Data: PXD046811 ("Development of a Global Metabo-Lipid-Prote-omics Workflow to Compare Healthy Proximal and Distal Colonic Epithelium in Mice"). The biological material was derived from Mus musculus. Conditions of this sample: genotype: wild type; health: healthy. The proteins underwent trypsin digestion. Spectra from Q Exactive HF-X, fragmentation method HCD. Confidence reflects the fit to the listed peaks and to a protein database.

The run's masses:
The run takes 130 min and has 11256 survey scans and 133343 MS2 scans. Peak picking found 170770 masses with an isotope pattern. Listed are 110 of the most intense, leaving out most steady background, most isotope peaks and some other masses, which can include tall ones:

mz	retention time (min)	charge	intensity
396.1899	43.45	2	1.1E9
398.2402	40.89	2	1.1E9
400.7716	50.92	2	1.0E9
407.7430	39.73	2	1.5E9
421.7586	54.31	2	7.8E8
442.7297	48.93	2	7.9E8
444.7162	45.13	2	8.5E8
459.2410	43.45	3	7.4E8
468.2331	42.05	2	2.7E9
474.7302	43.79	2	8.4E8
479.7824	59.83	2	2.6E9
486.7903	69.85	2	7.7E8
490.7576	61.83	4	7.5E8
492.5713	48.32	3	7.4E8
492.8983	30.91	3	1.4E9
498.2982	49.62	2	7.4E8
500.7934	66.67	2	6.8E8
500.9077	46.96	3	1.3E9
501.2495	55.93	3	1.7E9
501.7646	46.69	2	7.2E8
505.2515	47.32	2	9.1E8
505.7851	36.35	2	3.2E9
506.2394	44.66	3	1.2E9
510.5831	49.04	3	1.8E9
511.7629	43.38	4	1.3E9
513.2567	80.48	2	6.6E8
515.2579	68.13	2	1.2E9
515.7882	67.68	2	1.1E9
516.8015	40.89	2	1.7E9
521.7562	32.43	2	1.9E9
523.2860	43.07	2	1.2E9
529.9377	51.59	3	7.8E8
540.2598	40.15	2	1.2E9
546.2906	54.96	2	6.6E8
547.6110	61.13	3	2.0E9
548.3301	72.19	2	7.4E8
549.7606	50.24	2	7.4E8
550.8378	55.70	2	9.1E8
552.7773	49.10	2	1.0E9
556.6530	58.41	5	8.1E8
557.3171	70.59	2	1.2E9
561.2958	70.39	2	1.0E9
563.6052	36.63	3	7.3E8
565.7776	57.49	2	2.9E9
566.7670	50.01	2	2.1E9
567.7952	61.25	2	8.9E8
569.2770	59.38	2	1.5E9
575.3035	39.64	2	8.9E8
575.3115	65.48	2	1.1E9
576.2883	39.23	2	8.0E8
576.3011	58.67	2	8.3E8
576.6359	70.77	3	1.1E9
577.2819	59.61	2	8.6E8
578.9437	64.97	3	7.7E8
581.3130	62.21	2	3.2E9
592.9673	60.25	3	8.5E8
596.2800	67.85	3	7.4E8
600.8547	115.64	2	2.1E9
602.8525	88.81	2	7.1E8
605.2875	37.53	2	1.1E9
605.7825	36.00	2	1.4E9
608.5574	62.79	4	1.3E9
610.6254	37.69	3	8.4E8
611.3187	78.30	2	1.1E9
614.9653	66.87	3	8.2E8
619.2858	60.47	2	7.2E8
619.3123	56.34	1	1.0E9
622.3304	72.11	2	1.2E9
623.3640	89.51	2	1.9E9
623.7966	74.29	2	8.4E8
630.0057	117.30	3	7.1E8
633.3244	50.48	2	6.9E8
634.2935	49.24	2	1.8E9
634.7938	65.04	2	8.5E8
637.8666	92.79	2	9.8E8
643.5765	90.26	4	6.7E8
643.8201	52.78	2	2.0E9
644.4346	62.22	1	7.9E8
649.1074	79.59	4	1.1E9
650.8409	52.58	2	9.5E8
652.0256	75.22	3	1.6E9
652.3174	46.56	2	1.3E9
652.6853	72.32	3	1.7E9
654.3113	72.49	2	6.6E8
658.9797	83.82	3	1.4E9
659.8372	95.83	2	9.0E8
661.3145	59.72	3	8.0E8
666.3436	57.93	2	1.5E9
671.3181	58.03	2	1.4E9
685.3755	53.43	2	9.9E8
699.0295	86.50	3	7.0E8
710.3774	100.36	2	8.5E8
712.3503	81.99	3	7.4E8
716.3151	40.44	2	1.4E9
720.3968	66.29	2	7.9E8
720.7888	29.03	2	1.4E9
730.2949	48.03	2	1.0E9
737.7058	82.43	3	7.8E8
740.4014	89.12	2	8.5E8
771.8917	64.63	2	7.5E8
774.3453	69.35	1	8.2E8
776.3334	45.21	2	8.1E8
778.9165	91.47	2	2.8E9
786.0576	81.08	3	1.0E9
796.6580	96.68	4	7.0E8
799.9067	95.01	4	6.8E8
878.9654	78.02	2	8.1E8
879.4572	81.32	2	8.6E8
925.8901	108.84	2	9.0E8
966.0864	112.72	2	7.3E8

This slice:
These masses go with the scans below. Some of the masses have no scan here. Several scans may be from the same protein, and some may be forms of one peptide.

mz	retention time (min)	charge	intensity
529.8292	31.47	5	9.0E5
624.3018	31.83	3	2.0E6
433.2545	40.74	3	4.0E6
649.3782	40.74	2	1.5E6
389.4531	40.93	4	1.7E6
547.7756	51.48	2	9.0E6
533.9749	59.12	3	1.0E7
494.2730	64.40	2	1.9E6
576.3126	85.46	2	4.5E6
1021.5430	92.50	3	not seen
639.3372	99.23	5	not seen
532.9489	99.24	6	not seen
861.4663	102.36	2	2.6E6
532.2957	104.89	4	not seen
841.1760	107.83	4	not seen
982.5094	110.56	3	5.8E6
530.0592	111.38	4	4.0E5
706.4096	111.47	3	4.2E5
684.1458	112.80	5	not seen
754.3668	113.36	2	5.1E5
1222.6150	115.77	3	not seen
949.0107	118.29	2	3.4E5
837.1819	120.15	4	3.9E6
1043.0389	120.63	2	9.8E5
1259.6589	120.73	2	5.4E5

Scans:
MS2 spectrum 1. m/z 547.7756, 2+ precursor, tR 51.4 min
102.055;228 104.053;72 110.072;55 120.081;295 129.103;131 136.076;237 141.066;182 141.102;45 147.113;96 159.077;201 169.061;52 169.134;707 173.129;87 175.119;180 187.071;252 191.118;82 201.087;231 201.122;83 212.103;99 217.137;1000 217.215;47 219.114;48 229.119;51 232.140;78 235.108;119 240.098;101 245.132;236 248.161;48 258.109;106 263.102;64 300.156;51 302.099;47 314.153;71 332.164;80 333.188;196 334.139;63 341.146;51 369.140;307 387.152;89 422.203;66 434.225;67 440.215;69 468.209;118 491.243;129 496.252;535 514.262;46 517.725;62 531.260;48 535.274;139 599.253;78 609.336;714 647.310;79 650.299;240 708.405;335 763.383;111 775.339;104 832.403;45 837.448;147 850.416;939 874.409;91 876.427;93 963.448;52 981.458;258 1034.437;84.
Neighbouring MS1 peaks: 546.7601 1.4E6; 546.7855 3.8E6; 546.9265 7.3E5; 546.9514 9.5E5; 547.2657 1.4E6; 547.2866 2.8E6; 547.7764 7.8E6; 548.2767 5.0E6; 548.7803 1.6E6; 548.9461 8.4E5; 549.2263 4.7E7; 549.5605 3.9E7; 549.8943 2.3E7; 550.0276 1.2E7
Peak labels: 175.119 y1+ +R, 232.140 y2+ +G, 333.188 y3+ +T, 496.252 y4+ +Y, 609.336 y5+ +L, 708.405 y6+ +V, 837.448 y7+ +E, 187.071 b2+ +EG, 258.109 b3+ +A, 387.152 b4+ +E, 169.061 b2-H2O+, 240.098 b3-H2O+, 369.140 b4-H2O+, 468.209 b5-H2O+, 102.055 a1+, 159.077 a2+, 300.156 int. AEV, 136.076 Y immonium
Sequence: EGAEVLYTGR
ID confidence: confident, 99%
Protein: Glutathione hydrolase 5 proenzyme (Ggt5, Q9Z2A9)

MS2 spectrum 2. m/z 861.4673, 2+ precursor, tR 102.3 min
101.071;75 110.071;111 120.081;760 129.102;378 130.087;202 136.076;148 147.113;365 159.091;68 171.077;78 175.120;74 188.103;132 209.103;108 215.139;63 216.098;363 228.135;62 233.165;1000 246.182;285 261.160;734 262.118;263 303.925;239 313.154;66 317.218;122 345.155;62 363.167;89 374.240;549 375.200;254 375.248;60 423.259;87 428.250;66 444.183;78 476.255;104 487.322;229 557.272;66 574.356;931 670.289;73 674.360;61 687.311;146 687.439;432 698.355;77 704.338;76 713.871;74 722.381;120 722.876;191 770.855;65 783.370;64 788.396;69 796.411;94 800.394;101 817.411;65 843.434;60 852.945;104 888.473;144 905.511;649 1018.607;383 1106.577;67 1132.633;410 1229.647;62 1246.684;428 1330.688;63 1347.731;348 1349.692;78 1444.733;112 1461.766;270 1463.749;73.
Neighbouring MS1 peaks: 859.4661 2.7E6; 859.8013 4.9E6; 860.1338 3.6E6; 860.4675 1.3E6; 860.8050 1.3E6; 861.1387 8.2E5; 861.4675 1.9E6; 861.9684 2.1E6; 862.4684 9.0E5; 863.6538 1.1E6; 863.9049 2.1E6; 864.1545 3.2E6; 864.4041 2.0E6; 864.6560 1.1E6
Peak labels: 147.113 y1+ +K, 246.182 y2+ +V, 317.218 y3+ +A, 374.240 y4+ +G, 487.322 y5+ +L, 574.356 y6+ +S, 687.439 y7+ +I, 905.511 y8+ +W[+31.9898], 1018.607 y9+ +L, 1132.633 y10+ +N, 1246.684 y11+ +N, 1347.731 y12+ +T, 674.360 y12++, 1461.766 y13+ +N, 261.160 b2+ +IF, 375.200 b3+ +N, 476.255 b4+ +T, 704.338 b6+ +NN, 817.411 b7+ +L, 129.102 y1-H2O+, 130.087 y1-NH3+, 888.473 y8-NH3+, 1229.647 y11-NH3+, 1444.733 y13-NH3+, 722.381 y13-H2O++, 722.876 y13-NH3++, 796.411 y14-NH3++, 687.311 b6-NH3+, 800.394 b7-NH3+, 1330.688 b11-H2O+, 233.165 a2+, 852.945 precursor-NH3++, 188.103 int. NT-CO, 216.098 int. NT, 228.135 int. NL, 262.118 int. FN, 345.155 int. FNT-H2O, 363.167 int. FNT, 444.183 int. NTNN, 120.081 F immonium, 159.091 W immonium
Sequence: IFNTNNLW[+31.9898]ISLGAVK
ID confidence: probable, 90%
Protein: UTP--glucose-1-phosphate uridylyltransferase (Ugp2, Q91ZJ5)

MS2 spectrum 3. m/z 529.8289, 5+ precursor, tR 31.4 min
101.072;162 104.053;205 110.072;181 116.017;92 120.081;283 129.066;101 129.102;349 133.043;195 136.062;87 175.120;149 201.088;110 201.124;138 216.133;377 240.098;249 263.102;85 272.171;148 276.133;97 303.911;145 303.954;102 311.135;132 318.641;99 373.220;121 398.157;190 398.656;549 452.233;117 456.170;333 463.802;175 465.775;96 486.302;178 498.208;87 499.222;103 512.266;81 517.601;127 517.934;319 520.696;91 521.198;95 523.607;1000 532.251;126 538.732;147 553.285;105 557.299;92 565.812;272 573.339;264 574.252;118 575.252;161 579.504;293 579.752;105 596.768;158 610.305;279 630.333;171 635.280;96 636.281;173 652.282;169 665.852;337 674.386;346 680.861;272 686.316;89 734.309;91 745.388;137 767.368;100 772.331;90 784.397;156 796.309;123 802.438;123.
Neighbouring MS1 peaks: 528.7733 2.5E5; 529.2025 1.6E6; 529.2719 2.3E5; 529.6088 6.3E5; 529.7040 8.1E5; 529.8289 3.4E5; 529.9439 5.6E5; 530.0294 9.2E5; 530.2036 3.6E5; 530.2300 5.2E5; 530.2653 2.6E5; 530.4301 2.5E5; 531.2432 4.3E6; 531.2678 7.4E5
Peak labels: 175.120 y1+ +R, 553.285 y5+, 610.305 y6+ +G, 452.233 y9++ +GHV, 532.251 y10++ +C[+57.0215], 596.768 y11++ +E, 772.331 y21+++, 463.802 y21^5, 652.282 y12-NH3++, 538.732 b10-H2O++, 574.252 b11-H2O++, 101.072 a1+, 104.053 M immonium, 110.072 H immonium, 133.043 C(cam) immonium
Sequence: QAMPQANHTDAC[+57.0215]QEC[+57.0215]GHVGPGHSR
ID confidence: probable, 90%
Protein: Pleckstrin homology domain-containing family A member 7 (Plekha7, Q3UIL6)
Probable second peptide in the scan: QQAEAEKQTSLTPR, charge 3, m/z 529.61; its peaks: 272.171 y2+, 373.220 y3+, 486.302 y4+, 573.339 y5+, 674.386 y6+, 802.438 y7+

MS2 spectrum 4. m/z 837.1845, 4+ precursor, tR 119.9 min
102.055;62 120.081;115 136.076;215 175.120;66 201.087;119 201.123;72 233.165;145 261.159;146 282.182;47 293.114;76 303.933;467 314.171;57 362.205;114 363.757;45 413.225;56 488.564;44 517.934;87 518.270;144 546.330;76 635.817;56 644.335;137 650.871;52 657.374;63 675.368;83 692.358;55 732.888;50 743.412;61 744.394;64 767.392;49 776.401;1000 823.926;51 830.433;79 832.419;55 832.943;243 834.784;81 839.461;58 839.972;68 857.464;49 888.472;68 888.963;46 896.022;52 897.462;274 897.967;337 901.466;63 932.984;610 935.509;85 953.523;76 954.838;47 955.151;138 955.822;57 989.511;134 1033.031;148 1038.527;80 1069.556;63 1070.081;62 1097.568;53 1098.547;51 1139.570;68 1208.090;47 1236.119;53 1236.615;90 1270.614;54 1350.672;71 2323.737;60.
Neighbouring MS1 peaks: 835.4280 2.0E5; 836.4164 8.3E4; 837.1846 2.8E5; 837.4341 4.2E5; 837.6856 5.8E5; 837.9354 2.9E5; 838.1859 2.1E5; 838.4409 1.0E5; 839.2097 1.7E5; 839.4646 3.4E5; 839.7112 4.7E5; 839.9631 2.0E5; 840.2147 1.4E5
Peak labels: 175.120 y1+ +R, 644.335 y5+, 743.412 y6+ +V, 830.433 y7+ +S, 901.466 y8+ +A, 1038.527 y9+ +H, 1139.570 y10+ +T, 1270.614 y11+ +M, 635.817 y11++, 692.358 y12++ +I, 776.401 y14++ +PA, 517.934 y14+++, 832.943 y15++ +L, 897.462 y16++ +E, 932.984 y17++ +A, 1033.031 y19++ +SL, 1097.568 y20++ +E, 1236.119 y23++ +GGY, 261.159 b2+ +LF, 362.205 b3+ +T, 546.330 b5+ +LA, 675.368 b6+ +E, 989.511 b10+, 767.392 y14-H2O++, 823.926 y15-H2O++, 888.472 y16-H2O++, 888.963 y16-NH3++, 657.374 b6-H2O+, 744.394 b7-H2O+, 857.464 b8-H2O+, 1350.672 b13-H2O+, 233.165 a2+, 201.087 int. AE, 201.123 int. SL, 282.182 int. LPA, 293.114 int. YE, 314.171 int. LAE, 102.055 E immonium, 120.081 F immonium, 136.076 Y immonium, 518.270 y14+++ isotope, 897.967 y16++ isotope, 1236.615 y23++ isotope
Sequence: LFTLAESLGGYESLAELPAIMTHASVPEKDR
ID confidence: confident, 99%
Protein: Cystathionine gamma-lyase (Cth, Q8VCN5)

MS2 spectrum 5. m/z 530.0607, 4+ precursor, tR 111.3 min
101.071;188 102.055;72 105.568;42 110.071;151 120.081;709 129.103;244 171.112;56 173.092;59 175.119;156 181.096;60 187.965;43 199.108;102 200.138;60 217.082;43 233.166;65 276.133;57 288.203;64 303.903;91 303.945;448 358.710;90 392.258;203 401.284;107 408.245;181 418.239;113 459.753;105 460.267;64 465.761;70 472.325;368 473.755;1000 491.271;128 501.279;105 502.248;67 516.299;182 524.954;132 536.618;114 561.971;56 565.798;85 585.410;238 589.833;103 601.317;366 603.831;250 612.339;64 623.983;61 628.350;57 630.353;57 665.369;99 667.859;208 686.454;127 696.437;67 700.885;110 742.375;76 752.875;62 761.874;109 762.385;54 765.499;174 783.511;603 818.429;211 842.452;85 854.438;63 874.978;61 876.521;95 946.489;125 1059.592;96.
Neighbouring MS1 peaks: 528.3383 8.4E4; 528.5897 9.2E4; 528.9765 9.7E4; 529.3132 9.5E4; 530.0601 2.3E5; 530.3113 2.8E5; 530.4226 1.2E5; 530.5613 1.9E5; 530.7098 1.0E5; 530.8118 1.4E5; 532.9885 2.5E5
Peak labels: 175.119 y1+ +R, 288.203 y2+ +L, 401.284 y3+ +L, 472.325 y4+ +A, 585.410 y5+ +I, 686.454 y6+ +T, 783.511 y7+ +P, 392.258 y7++, 946.489 b8+, 473.755 b8++, 1059.592 b9+ +L, 603.831 b10++ +F, 667.859 b11++ +Q, 765.499 y7-H2O+, 171.112 int. PT-CO, 181.096 int. PT-H2O, 199.108 int. PT, 276.133 int. FQ, 101.071 Q immonium, 110.071 H immonium, 120.081 F immonium
Sequence: HGRLPWAQLFQPTIALLR
ID confidence: confident, 99%
Protein: Glutathione hydrolase 5 proenzyme (Ggt5, Q9Z2A9)

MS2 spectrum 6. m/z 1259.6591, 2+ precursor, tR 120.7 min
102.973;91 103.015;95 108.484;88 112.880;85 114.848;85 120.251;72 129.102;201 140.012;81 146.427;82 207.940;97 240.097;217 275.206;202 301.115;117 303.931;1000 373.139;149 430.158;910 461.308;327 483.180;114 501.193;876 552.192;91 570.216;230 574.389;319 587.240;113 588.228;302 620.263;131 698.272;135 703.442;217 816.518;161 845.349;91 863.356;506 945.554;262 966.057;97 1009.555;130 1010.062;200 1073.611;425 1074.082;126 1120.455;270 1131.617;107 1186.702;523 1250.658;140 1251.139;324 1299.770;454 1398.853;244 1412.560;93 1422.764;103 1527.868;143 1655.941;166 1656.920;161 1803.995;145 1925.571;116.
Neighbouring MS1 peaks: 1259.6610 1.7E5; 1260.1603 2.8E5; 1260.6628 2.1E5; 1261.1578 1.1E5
Peak labels: 275.206 y2+ +KK, 461.308 y4+ +SV, 574.389 y5+ +L, 703.442 y6+ +E, 816.518 y7+ +L, 945.554 y8+ +E, 1073.611 y9+ +Q, 1186.702 y10+ +L, 1299.770 y11+ +I, 1398.853 y12+ +V, 1655.941 y14+ +QE, 966.057 y16++ +QF, 1009.555 y17++ +S, 373.139 b3+ +[+42.0106]-SQD, 430.158 b4+ +G, 501.193 b5+ +A, 588.228 b6+ +S, 863.356 b8+ +QF, 1120.455 b10+ +QE, 129.102 y1-H2O+, 240.097 b2-H2O+, 483.180 b5-H2O+, 570.216 b6-H2O+, 698.272 b7-H2O+, 845.349 b8-H2O+, 1250.658 precursor-H2O++, 1251.139 precursor-NH3++, 301.115 int. QDG, 1010.062 y17++ isotope
Sequence: [+42.0106]-SQDGASQFQEVILQELELSVKK
ID confidence: confident, 99%
Protein: UTP--glucose-1-phosphate uridylyltransferase (Ugp2, Q91ZJ5)

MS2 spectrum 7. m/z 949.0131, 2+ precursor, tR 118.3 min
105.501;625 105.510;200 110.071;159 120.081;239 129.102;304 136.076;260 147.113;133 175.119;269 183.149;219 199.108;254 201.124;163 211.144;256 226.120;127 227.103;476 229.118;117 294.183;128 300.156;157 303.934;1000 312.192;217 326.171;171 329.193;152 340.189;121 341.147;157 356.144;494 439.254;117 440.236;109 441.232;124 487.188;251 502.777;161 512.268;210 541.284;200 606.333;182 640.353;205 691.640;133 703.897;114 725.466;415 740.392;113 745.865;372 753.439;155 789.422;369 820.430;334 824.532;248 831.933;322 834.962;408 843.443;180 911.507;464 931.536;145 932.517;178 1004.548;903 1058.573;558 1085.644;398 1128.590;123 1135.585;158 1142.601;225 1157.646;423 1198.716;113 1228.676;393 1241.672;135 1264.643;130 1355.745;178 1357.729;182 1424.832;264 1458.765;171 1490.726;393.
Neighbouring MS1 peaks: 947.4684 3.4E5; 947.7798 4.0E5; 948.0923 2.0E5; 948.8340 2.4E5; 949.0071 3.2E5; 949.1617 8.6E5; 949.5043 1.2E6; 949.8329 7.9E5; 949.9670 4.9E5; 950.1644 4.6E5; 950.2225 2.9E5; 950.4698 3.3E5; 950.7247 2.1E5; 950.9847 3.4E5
Peak labels: 175.119 y1+ +R, 440.236 y4+ +GHA, 541.284 y5+ +T, 640.353 y6+ +V, 753.439 y7+ +L, 911.507 y9+ +SA, 1058.573 y10+ +F, 1157.646 y11+ +V, 1228.676 y12+ +A, 1357.729 y13+ +E, 1458.765 y14+ +T, 834.962 y16++ +PI, 229.118 b2+ +DL, 326.171 b3+ +P, 439.254 b4+ +I, 740.392 b7+ +TEA, 606.333 y12-NH3++, 201.124 a2+, 294.183 int. PIT-H2O, 300.156 int. EAV, 312.192 int. PIT, 441.232 int. PITE, 512.268 int. PITEA, 110.071 H immonium, 120.081 F immonium
Sequence: DLPITEAVFSALVTGHAR
ID confidence: confident, 99%
Protein: Leucine-rich PPR motif-containing protein, mitochondrial (Lrpprc, Q6PB66)

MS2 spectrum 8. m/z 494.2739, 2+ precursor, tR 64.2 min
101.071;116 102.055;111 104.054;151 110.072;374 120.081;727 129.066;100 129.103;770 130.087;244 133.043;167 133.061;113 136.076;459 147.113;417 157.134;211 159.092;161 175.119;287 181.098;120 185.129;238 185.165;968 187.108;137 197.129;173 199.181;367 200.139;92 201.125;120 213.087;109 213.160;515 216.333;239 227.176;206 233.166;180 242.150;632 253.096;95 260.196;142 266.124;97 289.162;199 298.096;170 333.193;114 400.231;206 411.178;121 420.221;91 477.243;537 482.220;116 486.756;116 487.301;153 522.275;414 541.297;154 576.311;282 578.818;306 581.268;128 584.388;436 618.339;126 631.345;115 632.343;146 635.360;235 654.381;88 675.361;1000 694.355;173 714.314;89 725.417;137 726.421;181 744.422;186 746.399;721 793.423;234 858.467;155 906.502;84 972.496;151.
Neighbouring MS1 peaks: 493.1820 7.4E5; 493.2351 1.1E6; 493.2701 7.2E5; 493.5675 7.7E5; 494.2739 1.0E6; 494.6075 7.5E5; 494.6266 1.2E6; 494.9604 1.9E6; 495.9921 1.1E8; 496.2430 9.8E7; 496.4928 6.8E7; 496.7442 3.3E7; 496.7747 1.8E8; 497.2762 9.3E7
Peak labels: 175.119 y1+ +R, 487.301 y4+ +AQL, 618.339 y5+ +M, 675.361 y6+ +G, 746.399 y7+ +A, 129.066 b2+ +GA, 242.150 b3+ +L, 101.071 a2+, 104.054 M immonium
Sequence: GALAGMAQLR
ID confidence: confident, 99%
Protein: Podocan (Podn, Q7TQ62)
Probable second peptide in the scan: SQIHDIVLVGGSTR, charge 3, m/z 494.61; its peaks: 420.221 y4+, 477.243 y5+, 576.311 y6+, 581.268 b5+, 694.355 b6+, 793.423 b7+, 906.502 b8+

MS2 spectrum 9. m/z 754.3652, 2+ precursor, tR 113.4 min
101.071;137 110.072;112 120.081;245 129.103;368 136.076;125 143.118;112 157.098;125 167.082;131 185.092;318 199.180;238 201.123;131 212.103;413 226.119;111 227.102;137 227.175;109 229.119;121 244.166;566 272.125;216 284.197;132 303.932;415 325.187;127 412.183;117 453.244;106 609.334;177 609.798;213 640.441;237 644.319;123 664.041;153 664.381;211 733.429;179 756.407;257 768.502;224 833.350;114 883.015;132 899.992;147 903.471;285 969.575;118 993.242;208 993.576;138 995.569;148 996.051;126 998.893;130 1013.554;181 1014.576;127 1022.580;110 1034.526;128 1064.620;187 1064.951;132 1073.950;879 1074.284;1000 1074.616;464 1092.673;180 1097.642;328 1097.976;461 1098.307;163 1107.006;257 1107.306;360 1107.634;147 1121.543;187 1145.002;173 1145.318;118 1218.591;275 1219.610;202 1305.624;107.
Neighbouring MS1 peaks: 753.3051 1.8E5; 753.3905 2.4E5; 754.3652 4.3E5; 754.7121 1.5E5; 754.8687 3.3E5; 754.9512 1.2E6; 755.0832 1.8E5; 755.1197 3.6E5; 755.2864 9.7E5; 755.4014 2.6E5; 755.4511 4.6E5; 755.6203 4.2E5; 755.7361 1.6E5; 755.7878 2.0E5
Peak labels: 609.334 y5+, 756.407 y6+ +F, 903.471 y7+ +F, 1034.526 y8+ +M, 1121.543 y9+ +S, 1218.591 y10+ +P, 609.798 y10++, 1305.624 y11+ +S, 644.319 y11-H2O++, 185.092 b2-H2O+, 272.125 b3-H2O+, 120.081 F immonium
Sequence: TTSPSMFFSLFSR
ID confidence: confident, 99%
Protein: Formin-like protein 1 (Fmnl1, Q9JL26)

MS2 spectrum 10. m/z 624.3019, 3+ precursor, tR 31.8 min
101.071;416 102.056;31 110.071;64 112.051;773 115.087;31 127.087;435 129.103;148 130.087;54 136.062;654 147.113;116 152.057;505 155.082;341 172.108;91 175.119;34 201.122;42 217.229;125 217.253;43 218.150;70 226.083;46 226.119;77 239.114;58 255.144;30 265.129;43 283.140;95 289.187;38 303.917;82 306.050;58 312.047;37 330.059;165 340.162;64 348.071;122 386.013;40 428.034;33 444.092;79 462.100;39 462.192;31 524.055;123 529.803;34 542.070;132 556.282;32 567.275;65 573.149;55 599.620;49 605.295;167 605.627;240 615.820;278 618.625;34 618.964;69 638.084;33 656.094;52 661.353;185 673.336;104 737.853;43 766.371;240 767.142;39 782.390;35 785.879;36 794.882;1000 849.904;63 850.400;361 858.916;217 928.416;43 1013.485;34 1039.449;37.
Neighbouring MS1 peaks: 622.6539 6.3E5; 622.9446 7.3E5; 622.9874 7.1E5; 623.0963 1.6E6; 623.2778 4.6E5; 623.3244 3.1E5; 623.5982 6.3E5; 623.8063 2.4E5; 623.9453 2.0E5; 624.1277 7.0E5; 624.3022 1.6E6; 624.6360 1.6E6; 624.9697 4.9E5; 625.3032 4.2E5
Peak labels: 147.113 y1+ +K, 218.150 y2+ +A, 289.187 y3+ +A, 661.353 y7+, 529.803 y10++ +RLQ, 615.820 y12++ +GD, 673.336 y13++ +D, 737.853 y14++ +E, 766.371 y15++ +G, 794.882 y16++ +G, 858.916 y17++ +Q, 605.295 y18+++ +P, 155.082 b2+ +GP, 283.140 b3+ +Q, 340.162 b4+ +G, 129.103 y1-H2O+, 130.087 y1-NH3+, 201.122 y2-NH3+, 785.879 y16-H2O++, 849.904 y17-H2O++, 850.400 y17-NH3++, 265.129 b3-H2O+, 127.087 a2+, 255.144 a3+, 618.625 precursor-NH3+++, 226.119 int. PQ, 101.071 Q immonium, 102.056 E immonium, 605.627 y18+++ isotope, 618.964 precursor-NH3+++ isotope
Sequence: GPQGGEDGDRLQPSSTAAK
ID confidence: confident, 99%
Protein: Corrinoid adenosyltransferase MMAB (Mmab, Q9D273)

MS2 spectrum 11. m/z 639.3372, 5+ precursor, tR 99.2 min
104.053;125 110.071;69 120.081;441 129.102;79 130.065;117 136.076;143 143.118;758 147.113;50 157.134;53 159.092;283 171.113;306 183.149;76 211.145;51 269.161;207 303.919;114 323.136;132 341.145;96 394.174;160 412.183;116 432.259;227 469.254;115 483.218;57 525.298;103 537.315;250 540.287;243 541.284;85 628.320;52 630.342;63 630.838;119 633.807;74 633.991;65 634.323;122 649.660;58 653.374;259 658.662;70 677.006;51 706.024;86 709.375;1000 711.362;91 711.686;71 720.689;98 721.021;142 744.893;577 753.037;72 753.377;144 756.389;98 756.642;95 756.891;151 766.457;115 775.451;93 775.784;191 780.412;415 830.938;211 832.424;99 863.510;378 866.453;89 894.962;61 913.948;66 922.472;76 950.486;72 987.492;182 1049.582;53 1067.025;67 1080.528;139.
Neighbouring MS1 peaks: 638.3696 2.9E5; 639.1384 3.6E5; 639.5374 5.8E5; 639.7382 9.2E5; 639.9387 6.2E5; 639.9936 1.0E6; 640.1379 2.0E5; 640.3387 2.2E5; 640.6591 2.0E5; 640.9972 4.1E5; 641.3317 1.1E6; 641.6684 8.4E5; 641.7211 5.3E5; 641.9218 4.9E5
Peak labels: 147.113 y1+ +K, 469.254 y4+ +GHQ, 540.287 y5+ +A, 653.374 y6+ +L, 766.457 y7+ +L, 863.510 y8+ +P, 432.259 y8++, 1049.582 y9+ +W, 525.298 y9++, 171.113 b2+ +AV, 129.102 y1-H2O+, 143.118 a2+, 104.053 M immonium, 110.071 H immonium, 120.081 F immonium, 136.076 Y immonium, 159.092 W immonium
Sequence: AVMEALREEGFPIRPHYFWPLLAGHQK
ID confidence: probable, 90%
Protein: Leucine-rich PPR motif-containing protein, mitochondrial (Lrpprc, Q6PB66)

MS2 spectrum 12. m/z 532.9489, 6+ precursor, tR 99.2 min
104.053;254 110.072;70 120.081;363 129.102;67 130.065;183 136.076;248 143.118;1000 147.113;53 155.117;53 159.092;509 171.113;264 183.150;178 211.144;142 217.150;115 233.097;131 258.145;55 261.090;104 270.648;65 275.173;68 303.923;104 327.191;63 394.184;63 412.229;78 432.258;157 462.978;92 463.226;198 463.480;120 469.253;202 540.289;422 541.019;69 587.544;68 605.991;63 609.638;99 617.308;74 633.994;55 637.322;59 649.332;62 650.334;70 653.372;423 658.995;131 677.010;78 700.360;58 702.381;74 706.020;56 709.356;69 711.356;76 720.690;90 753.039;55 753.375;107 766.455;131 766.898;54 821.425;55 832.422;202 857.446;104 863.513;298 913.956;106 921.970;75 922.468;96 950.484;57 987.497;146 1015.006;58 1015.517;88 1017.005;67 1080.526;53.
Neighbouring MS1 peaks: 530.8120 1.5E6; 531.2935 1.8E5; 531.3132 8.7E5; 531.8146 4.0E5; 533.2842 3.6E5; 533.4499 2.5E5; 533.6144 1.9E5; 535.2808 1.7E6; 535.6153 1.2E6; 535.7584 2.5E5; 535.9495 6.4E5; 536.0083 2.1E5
Same neutral mass as scan 11, in a different charge state and at about the same time. Recurring here: that scan's b2+, y1+, y4+, y5+, y6+, y7+, y8+ and y8++.
Peak labels: 147.113 y1+ +K, 275.173 y2+ +Q, 412.229 y3+ +H, 469.253 y4+ +G, 540.289 y5+ +A, 270.648 y5++, 653.372 y6+ +L, 327.191 y6++, 766.455 y7+ +L, 863.513 y8+ +P, 432.258 y8++, 171.113 b2+ +AV, 617.308 b11++, 129.102 y1-H2O+, 258.145 y2-NH3+, 143.118 a2+, 183.150 int. PI-CO, 211.144 int. PI, 233.097 int. ME-CO, 261.090 int. ME, 394.184 int. AGHQ, 104.053 M immonium, 110.072 H immonium, 120.081 F immonium, 136.076 Y immonium, 159.092 W immonium
Sequence: AVMEALREEGFPIRPHYFWPLLAGHQK
ID confidence: probable, 90%
Protein: Leucine-rich PPR motif-containing protein, mitochondrial (Lrpprc, Q6PB66)

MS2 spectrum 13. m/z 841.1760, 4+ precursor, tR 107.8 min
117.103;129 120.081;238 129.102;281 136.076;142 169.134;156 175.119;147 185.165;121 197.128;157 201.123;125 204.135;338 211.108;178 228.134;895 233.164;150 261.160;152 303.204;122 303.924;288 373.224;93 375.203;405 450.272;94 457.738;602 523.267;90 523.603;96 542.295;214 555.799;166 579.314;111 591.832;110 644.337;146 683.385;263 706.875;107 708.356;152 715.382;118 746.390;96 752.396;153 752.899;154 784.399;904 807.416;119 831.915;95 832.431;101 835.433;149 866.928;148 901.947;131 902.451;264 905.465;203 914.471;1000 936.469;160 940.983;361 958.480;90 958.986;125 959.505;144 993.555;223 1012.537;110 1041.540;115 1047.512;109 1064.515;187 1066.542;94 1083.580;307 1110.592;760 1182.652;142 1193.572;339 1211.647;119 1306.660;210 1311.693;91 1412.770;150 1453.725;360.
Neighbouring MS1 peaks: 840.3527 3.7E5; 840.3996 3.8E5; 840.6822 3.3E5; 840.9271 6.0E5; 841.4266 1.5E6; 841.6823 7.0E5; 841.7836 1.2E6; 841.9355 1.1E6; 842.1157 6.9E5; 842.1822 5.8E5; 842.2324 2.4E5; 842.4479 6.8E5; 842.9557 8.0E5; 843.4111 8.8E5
Compared with scan 4, this peptide measures about 15.97 Da heavier. Recurring here: that scan's b2+, y1+ and y5+. Moved by the same mass, divided by the ion's charge: scan 4's y14++ to 784.399, y14+++ to 523.267, y16++ to 905.465, y17++ to 940.983.
Peak labels: 175.119 y1+ +R, 644.337 y5+, 784.399 y14++, 523.267 y14+++, 905.465 y16++ +EL, 940.983 y17++ +A, 261.160 b2+ +LF, 1453.725 y13-NH3+, 752.396 y14-CH4SO++, 832.431 y15-NH3++, 233.164 a2+, 228.134 int. LGG, 120.081 F immonium, 136.076 Y immonium, 523.603 y14+++ isotope, 752.899 y14-CH4SO++ isotope
Sequence: LFTLAESLGGYESLAELPAIM[+15.9949]THASVPEKDR
ID confidence: possible, 60%
Alternatives: other (possible, 40%)
Protein: Cystathionine gamma-lyase (Cth, Q8VCN5), if the peptide is right

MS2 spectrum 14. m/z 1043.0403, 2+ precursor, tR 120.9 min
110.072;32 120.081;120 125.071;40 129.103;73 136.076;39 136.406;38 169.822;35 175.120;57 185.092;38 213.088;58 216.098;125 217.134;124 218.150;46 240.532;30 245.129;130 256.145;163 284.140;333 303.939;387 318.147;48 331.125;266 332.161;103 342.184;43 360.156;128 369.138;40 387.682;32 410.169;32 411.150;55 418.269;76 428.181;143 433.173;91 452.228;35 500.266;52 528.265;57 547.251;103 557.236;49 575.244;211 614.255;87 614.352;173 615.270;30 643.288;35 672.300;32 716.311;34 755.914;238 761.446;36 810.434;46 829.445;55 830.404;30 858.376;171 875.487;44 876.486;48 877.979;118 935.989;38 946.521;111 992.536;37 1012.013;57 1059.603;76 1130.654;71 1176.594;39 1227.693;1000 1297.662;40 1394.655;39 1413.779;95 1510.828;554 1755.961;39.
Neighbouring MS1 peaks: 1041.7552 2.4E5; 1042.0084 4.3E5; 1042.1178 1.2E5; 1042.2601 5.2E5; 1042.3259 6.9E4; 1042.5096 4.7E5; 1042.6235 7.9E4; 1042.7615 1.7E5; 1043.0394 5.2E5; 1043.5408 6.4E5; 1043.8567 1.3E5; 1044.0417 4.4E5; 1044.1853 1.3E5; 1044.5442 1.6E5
Peak labels: 218.150 y2+ +AK, 418.269 y4+ +TV, 761.446 y7+ +TLE, 875.487 y8+ +N, 946.521 y9+ +A, 1059.603 y10+ +L, 1130.654 y11+ +A, 1227.693 y12+ +P, 614.352 y12++, 1413.779 y13+ +W, 1510.828 y14+ +P, 755.914 y14++, 829.445 y15++ +F, 877.979 y16++ +P, 216.098 b2+ +SQ, 331.125 b3+ +D, 428.181 b4+ +P, 575.244 b5+ +F, 672.300 b6+ +P, 858.376 b7+ +W, 129.103 y1-H2O+, 410.169 b4-H2O+, 411.150 b4-NH3+, 557.236 b5-H2O+, 547.251 a5+, 185.092 int. DP-CO, 213.088 int. DP, 217.134 int. PF-CO, 245.129 int. PF, 256.145 int. PW-CO, 284.140 int. PW, 342.184 int. PFP, 360.156 int. DPF, 452.228 int. PWPA, 528.265 int. PFPW, 120.081 F immonium, 876.486 y8+ isotope
Sequence: SQDPFPWPALANTLETVAK
ID confidence: confident, 99%
Protein: Glutathione hydrolase 5 proenzyme (Ggt5, Q9Z2A9)

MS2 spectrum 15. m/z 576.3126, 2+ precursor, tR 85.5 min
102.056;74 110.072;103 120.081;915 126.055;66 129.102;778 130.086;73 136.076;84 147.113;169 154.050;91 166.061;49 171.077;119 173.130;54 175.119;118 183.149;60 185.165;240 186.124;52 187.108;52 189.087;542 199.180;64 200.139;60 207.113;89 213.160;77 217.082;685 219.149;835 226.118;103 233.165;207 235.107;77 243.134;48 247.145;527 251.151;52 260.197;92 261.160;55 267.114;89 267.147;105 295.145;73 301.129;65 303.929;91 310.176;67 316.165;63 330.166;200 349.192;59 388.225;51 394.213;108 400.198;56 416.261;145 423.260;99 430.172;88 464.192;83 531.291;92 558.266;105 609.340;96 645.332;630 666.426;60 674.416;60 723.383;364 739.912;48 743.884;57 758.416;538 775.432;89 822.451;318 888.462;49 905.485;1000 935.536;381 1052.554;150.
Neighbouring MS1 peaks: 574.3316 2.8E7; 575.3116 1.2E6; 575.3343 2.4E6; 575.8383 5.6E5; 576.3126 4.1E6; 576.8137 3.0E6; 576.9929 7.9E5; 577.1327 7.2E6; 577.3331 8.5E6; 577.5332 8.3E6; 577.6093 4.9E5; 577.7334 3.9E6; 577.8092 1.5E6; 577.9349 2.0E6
Peak labels: 175.119 y1+ +R, 416.261 y3+ +QL, 531.291 y4+ +D, 645.332 y5+ +N, 758.416 y6+ +I, 905.485 y7+ +F, 1052.554 y8+ +F, 247.145 b2+ +VF, 394.213 b3+ +F, 888.462 y7-NH3+, 219.149 a2+, 233.165 int. FI-CO, 261.160 int. FI, 295.145 int. FF, 120.081 F immonium
Sequence: VFFINDQLR
ID confidence: confident, 98%
Protein: Pleckstrin homology domain-containing family A member 7 (Plekha7, Q3UIL6)

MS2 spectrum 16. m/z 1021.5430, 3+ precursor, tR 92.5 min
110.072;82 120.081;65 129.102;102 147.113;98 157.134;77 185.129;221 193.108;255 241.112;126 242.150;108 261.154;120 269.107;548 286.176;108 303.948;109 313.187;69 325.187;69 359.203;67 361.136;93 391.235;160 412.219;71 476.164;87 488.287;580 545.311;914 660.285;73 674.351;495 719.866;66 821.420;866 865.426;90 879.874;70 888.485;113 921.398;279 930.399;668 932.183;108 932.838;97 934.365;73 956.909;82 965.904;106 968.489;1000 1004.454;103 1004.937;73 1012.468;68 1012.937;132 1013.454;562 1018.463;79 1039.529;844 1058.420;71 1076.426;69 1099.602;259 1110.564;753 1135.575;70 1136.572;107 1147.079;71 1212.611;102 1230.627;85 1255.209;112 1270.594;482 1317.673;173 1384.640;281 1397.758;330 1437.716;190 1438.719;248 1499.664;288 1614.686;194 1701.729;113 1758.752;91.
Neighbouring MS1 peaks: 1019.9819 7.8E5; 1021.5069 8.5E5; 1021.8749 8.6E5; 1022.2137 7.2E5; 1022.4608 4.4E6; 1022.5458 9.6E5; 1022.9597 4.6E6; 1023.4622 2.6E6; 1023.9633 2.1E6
Peak labels: 147.113 y1+ +K, 261.154 y2+ +N, 1099.602 y21++, 1255.209 y24++ +PIT, 1397.758 y27++ +PTS, 932.183 y27+++, 269.107 b2+ +HM, 865.426 b8+, 1147.079 b22++, 129.102 y1-H2O+, 241.112 a2+, 110.072 H immonium
Sequence: HMPTSPITPPPVPGERPPSSMVPSILVNK
ID confidence: possible, 60%
Alternatives: other (possible, 40%)
Protein: Glutathione hydrolase 5 proenzyme (Ggt5, Q9Z2A9), if the peptide is right
Probable second peptide in the scan: LATGSDDNC[+57.0215]AAFFEGPPFK, charge 2, m/z 1022.46; its peaks: 185.129 b2+, 286.176 b3+, 391.235 y3+, 488.287 y4+, 545.311 y5+, 660.285 b7+, 674.351 y6+, 821.420 y7+, 968.489 y8+, 1039.529 y9+, 1076.426 b11+, 1110.564 y10+, 1270.594 y11+, 1384.640 y12+, 1499.664 y13+, 1614.686 y14+, 1701.729 y15+, 1758.752 y16+

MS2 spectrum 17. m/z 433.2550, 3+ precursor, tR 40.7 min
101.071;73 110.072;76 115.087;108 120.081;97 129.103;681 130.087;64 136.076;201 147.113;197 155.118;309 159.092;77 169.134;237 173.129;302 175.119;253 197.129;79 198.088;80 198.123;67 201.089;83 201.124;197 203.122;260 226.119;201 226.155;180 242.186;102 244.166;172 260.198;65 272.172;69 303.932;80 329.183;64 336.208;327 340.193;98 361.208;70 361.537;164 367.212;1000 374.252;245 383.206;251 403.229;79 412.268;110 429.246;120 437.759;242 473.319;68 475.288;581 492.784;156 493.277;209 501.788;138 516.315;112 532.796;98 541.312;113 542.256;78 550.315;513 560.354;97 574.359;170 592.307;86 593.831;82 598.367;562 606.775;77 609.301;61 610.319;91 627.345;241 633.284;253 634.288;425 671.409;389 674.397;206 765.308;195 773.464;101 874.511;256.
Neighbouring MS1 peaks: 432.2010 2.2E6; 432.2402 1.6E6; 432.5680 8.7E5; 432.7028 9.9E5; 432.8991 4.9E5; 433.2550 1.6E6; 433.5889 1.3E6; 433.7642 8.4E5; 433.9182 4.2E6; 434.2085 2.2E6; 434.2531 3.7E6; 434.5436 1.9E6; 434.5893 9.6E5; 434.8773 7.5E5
Peak labels: 147.113 y1+ +K, 260.198 y2+ +L, 475.288 y5+ +GSA, 574.359 y6+ +V, 671.409 y7+ +P, 336.208 y7++, 329.183 y10+++ +EGQ, 242.186 b2+ +LK, 627.345 b6+, 129.103 y1-H2O+, 130.087 y1-NH3+, 201.124 y4-NH3++, 610.319 b6-NH3+, 403.229 b8-H2O++, 101.071 Q immonium
Sequence: LKAEGQPVGSALK
ID confidence: confident, 99%
Protein: Leucine-rich PPR motif-containing protein, mitochondrial (Lrpprc, Q6PB66)
Probable second peptide in the scan: LSPQTVNSVAKR, charge 3, m/z 433.92; its peaks: 175.119 y1+, 374.252 y3+, 473.319 y4+, 560.354 y5+, 674.397 y6+, 773.464 y7+, 874.511 y8+

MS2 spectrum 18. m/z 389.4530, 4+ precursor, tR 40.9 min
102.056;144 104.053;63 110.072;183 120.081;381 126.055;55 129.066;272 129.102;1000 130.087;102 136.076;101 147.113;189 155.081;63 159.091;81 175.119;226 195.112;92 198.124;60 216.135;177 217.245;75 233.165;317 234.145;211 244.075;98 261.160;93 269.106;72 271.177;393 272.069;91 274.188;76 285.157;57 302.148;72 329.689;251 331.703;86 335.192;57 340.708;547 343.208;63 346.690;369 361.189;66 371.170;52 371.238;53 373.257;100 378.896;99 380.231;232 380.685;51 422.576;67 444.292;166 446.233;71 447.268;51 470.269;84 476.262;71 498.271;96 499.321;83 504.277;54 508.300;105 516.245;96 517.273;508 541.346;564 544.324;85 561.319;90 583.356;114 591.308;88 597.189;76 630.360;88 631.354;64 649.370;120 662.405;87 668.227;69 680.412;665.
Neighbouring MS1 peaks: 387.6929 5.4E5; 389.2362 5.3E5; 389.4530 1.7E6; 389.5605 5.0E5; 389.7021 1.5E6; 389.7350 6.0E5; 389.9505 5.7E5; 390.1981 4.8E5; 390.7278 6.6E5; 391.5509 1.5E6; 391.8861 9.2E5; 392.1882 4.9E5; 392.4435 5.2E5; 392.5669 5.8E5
Peak labels: 175.119 y1+ +R, 274.188 y2+ +V, 373.257 y3+ +V, 444.292 y4+ +A, 541.346 y5+ +P, 271.177 y5++, 378.896 y11+++, 422.576 y12+++ +M, 371.170 b10+++, 272.069 b2-H2O+, 597.189 b5-H2O+, 668.227 b6-H2O+, 102.056 a1+, 104.053 M immonium, 110.072 H immonium
Sequence: EC[+57.0215]MHGALSKPAVVR
ID confidence: confident, 99%
Protein: Isoform 2 of Ubiquitin-associated protein 2-like (Ubap2l, Q80X50-2)

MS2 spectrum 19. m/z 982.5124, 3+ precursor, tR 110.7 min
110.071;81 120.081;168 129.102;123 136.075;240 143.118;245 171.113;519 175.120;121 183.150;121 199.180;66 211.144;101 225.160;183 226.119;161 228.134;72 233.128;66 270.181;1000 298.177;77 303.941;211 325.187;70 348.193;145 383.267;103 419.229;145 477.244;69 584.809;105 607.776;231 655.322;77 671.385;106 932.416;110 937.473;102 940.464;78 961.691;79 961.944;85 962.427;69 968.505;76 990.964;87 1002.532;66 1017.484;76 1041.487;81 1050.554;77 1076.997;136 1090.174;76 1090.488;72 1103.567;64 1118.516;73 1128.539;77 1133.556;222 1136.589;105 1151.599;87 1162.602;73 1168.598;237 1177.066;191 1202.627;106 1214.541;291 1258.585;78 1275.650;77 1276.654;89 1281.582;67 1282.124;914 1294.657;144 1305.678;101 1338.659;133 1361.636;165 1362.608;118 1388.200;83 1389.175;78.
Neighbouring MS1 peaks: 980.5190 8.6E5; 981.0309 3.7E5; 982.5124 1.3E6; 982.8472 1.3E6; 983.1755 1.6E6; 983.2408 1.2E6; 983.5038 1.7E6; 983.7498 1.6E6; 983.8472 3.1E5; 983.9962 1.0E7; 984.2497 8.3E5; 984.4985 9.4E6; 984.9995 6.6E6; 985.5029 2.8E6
Peak labels: 175.120 y1+ +R, 932.416 y8+, 1214.541 y11+ +PGQ, 607.776 y11++, 1361.636 y12+ +F, 990.964 y17++, 1041.487 y18++ +T, 1076.997 y19++ +A, 1133.556 y20++ +L, 1177.066 y21++ +S, 1282.124 y23++ +PI, 1338.659 y24++ +L, 1388.200 y25++ +V, 171.113 b2+ +AV, 270.181 b3+ +V, 383.267 b4+ +L, 143.118 a2+, 183.150 int. LP-CO, 211.144 int. LP, 298.177 int. PIS, 120.081 F immonium, 136.075 Y immonium
Sequence: AVVLPISLATTFKQDFPGQSSGFEYSR
ID confidence: probable, 90%
Protein: Cystathionine gamma-lyase (Cth, Q8VCN5)

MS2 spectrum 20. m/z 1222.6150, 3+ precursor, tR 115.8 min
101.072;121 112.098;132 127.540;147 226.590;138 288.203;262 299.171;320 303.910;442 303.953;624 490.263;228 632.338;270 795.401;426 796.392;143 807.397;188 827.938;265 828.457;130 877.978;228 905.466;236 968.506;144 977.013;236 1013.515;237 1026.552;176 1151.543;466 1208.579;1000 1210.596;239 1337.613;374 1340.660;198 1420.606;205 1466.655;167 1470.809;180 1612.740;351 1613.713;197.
Peak labels: 288.203 y2+ +LR, 490.263 y4+ +SD, 632.338 y6+ +AA, 795.401 y7+ +Y, 1151.543 y10+ +PC[+57.0215]V, 1208.579 y11+ +G, 1337.613 y12+ +E, 1612.740 y14+ +FQ, 299.171 b3+ +GQI, 1013.515 b9+, 827.938 b15++, 977.013 b18++ +VQA, 1026.552 b19++ +V, 968.506 b18-NH3++, 101.072 Q immonium
Sequence: GQIQSQSQRPVFLNAVQAVFQEGPC[+57.0215]VYAASDLR selected as M+2
ID confidence: possible, 55%
Alternatives: GQIQSQSQRPVFLNAVQAVFQ[+0.9840]EGPC[+57.0215]VYAASDLR selected as M+1 (unlikely, 35%)
Protein: Glutathione hydrolase 5 proenzyme (Ggt5, Q9Z2A9)

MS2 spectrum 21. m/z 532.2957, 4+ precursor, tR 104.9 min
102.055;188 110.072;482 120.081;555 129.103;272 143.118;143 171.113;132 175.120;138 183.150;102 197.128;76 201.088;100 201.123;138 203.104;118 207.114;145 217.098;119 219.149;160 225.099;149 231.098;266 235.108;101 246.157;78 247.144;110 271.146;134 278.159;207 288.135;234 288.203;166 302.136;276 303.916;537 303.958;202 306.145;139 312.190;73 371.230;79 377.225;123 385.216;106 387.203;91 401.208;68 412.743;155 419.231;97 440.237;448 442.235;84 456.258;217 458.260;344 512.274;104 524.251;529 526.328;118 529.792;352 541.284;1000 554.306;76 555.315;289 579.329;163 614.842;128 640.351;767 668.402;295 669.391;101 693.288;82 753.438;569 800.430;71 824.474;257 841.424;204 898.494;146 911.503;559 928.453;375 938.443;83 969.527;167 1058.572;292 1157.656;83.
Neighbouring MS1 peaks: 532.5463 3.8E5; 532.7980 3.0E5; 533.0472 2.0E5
Relative to scan 7, the neutral mass is about 229.14 Da heavier. Shared peaks include that scan's y1+, y4+, y5+, y6+, y7+, y9+, y10+ and y11+. Moved by the same mass: scan 7's b2+ to 458.260 (b4+ here), b3+ to 555.315 (b5+ here), b4+ to 668.402 (b6+ here), b7+ to 969.527 (b9+ here).
Peak labels: 175.120 y1+ +R, 246.157 y2+ +A, 440.237 y4+ +GH, 541.284 y5+ +T, 271.146 y5++, 640.351 y6+ +V, 753.438 y7+ +L, 377.225 y7++, 824.474 y8+ +A, 412.743 y8++, 911.503 y9+ +S, 456.258 y9++, 1058.572 y10+ +F, 529.792 y10++, 1157.656 y11+ +V, 579.329 y11++, 614.842 y12++ +A, 458.260 b4+, 555.315 b5+ +P, 278.159 b5++, 668.402 b6+ +I, 898.494 b8+ +TE, 969.527 b9+ +A, 524.251 y5-NH3+, 143.118 int. AV-CO, 171.113 int. AV, 201.088 int. EA, 201.123 int. VT, 203.104 int. TE-CO, 207.114 int. FS-CO, 217.098 int. FS-H2O, 219.149 int. VF-CO, 231.098 int. TE, 235.108 int. FS, 247.144 int. VF, 288.135 int. FSA-H2O, 302.136 int. TEA, 306.145 int. FSA, 312.190 int. PIT, 371.230 int. SALV, 419.231 int. FSAL, 512.274 int. PITEA, 102.055 E immonium, 110.072 H immonium, 120.081 F immonium
Sequence: TKDLPITEAVFSALVTGHAR
ID confidence: confident, 99%
Protein: Leucine-rich PPR motif-containing protein, mitochondrial (Lrpprc, Q6PB66)

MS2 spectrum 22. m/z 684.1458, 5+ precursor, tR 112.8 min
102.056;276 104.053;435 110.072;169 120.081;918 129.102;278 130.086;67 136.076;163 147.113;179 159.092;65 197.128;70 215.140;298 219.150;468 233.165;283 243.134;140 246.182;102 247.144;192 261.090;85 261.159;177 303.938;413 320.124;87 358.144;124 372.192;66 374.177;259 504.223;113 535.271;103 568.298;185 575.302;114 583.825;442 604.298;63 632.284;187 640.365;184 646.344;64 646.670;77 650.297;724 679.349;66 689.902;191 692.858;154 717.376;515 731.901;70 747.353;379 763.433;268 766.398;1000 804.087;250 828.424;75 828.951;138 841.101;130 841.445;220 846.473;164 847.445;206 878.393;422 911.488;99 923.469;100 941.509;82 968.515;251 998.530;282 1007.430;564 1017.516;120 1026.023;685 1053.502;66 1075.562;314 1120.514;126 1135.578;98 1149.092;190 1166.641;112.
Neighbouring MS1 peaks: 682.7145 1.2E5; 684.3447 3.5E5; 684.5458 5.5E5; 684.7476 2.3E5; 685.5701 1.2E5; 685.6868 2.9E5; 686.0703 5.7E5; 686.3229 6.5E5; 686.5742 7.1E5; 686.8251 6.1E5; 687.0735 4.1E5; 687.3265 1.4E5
Peak labels: 147.113 y1+ +K, 246.182 y2+ +V, 828.424 y6+, 941.509 y7+ +L, 998.530 y8+ +G, 1135.578 y9+ +H, 568.298 y9++, 731.901 y12++ +LTL, 846.473 y14++ +TK, 968.515 y16++ +DE, 1026.023 y17++ +D, 1075.562 y18++ +V, 717.376 y18+++, 1149.092 y19++ +F, 766.398 y19+++, 804.087 y20+++ +I, 535.271 b4+, 650.297 b5+ +D, 747.353 b6+ +P, 374.177 b6++, 878.393 b7+ +M, 1007.430 b8+ +E, 504.223 b8++, 1120.514 b9+ +I, 129.102 y1-H2O+, 130.086 y1-NH3+, 1017.516 y17-NH3++, 632.284 b5-H2O+, 197.128 int. LT-H2O, 215.140 int. LT, 219.150 int. FV-CO, 233.165 int. IF-CO, 243.134 int. EI, 247.144 int. FV, 261.090 int. ME, 261.159 int. IF, 358.144 int. PME, 102.056 E immonium, 104.053 M immonium, 110.072 H immonium, 120.081 F immonium, 136.076 Y immonium
Sequence: KFMQDPMEIFVDDETKLTLHGLQQYYVK
ID confidence: confident, 99%
Protein: Spliceosome RNA helicase Ddx39b (Ddx39b, Q9Z1N5)

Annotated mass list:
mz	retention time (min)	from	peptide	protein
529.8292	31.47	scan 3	QAMPQANHTDAC[+57.0215]QEC[+57.0215]GHVGPGHSR	Plekha7
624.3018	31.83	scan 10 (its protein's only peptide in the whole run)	GPQGGEDGDRLQPSSTAAK	Mmab (rests on one peptide)
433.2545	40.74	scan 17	LKAEGQPVGSALK	Lrpprc
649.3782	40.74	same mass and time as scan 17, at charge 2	LKAEGQPVGSALK	Lrpprc
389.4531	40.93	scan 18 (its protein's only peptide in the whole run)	EC[+57.0215]MHGALSKPAVVR	Ubap2l (rests on one peptide)
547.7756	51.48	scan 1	EGAEVLYTGR	Ggt5
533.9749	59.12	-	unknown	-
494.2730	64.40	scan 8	GALAGMAQLR	Podn
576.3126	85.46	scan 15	VFFINDQLR	Plekha7
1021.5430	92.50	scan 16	HMPTSPITPPPVPGERPPSSMVPSILVNK (uncertain)	Ggt5, if the peptide is right
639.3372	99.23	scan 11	AVMEALREEGFPIRPHYFWPLLAGHQK	Lrpprc
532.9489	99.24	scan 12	AVMEALREEGFPIRPHYFWPLLAGHQK	Lrpprc
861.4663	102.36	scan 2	IFNTNNLW[+31.9898]ISLGAVK	Ugp2
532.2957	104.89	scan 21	TKDLPITEAVFSALVTGHAR	Lrpprc
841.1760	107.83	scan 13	LFTLAESLGGYESLAELPAIM[+15.9949]THASVPEKDR (uncertain)	Cth, if the peptide is right
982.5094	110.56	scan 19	AVVLPISLATTFKQDFPGQSSGFEYSR	Cth
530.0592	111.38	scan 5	HGRLPWAQLFQPTIALLR	Ggt5
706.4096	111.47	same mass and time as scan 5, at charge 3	HGRLPWAQLFQPTIALLR	Ggt5
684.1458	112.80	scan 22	KFMQDPMEIFVDDETKLTLHGLQQYYVK	Ddx39b
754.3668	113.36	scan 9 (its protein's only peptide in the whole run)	TTSPSMFFSLFSR	Fmnl1 (rests on one peptide)
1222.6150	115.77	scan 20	GQIQSQSQRPVFLNAVQAVFQEGPC[+57.0215]VYAASDLR selected as M+2 (uncertain)	Ggt5
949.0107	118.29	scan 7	DLPITEAVFSALVTGHAR	Lrpprc
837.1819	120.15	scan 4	LFTLAESLGGYESLAELPAIMTHASVPEKDR	Cth
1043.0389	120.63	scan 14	SQDPFPWPALANTLETVAK	Ggt5
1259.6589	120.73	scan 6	[+42.0106]-SQDGASQFQEVILQELELSVKK	Ugp2

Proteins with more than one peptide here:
- Scans 1, 5, 14 and 20: 4 peptides of Glutathione hydrolase 5 proenzyme (Ggt5, Q9Z2A9). These scans cover residues 154-171, 211-239 and 533-565 of its 573 residues. Scan 16 may belong here too.
- Scans 2 and 6: 2 peptides of UTP--glucose-1-phosphate uridylyltransferase (Ugp2, Q91ZJ5). These scans cover residues 13-34 and 326-340 of its 508 residues.
- Scans 3 and 15: 2 peptides of Pleckstrin homology domain-containing family A member 7 (Plekha7, Q3UIL6). These scans cover residues 24-32 and 298-321 of its 1118 residues.
- Scans 4 and 19: 2 peptides of Cystathionine gamma-lyase (Cth, Q8VCN5). These scans cover residues 35-61 and 333-363 of its 398 residues. Scan 13 may belong here too.
- Scans 7, 11, 12, 17 and 21: 4 peptides of Leucine-rich PPR motif-containing protein, mitochondrial (Lrpprc, Q6PB66). These scans cover residues 224-243, 424-450 and 670-682 of its 1392 residues.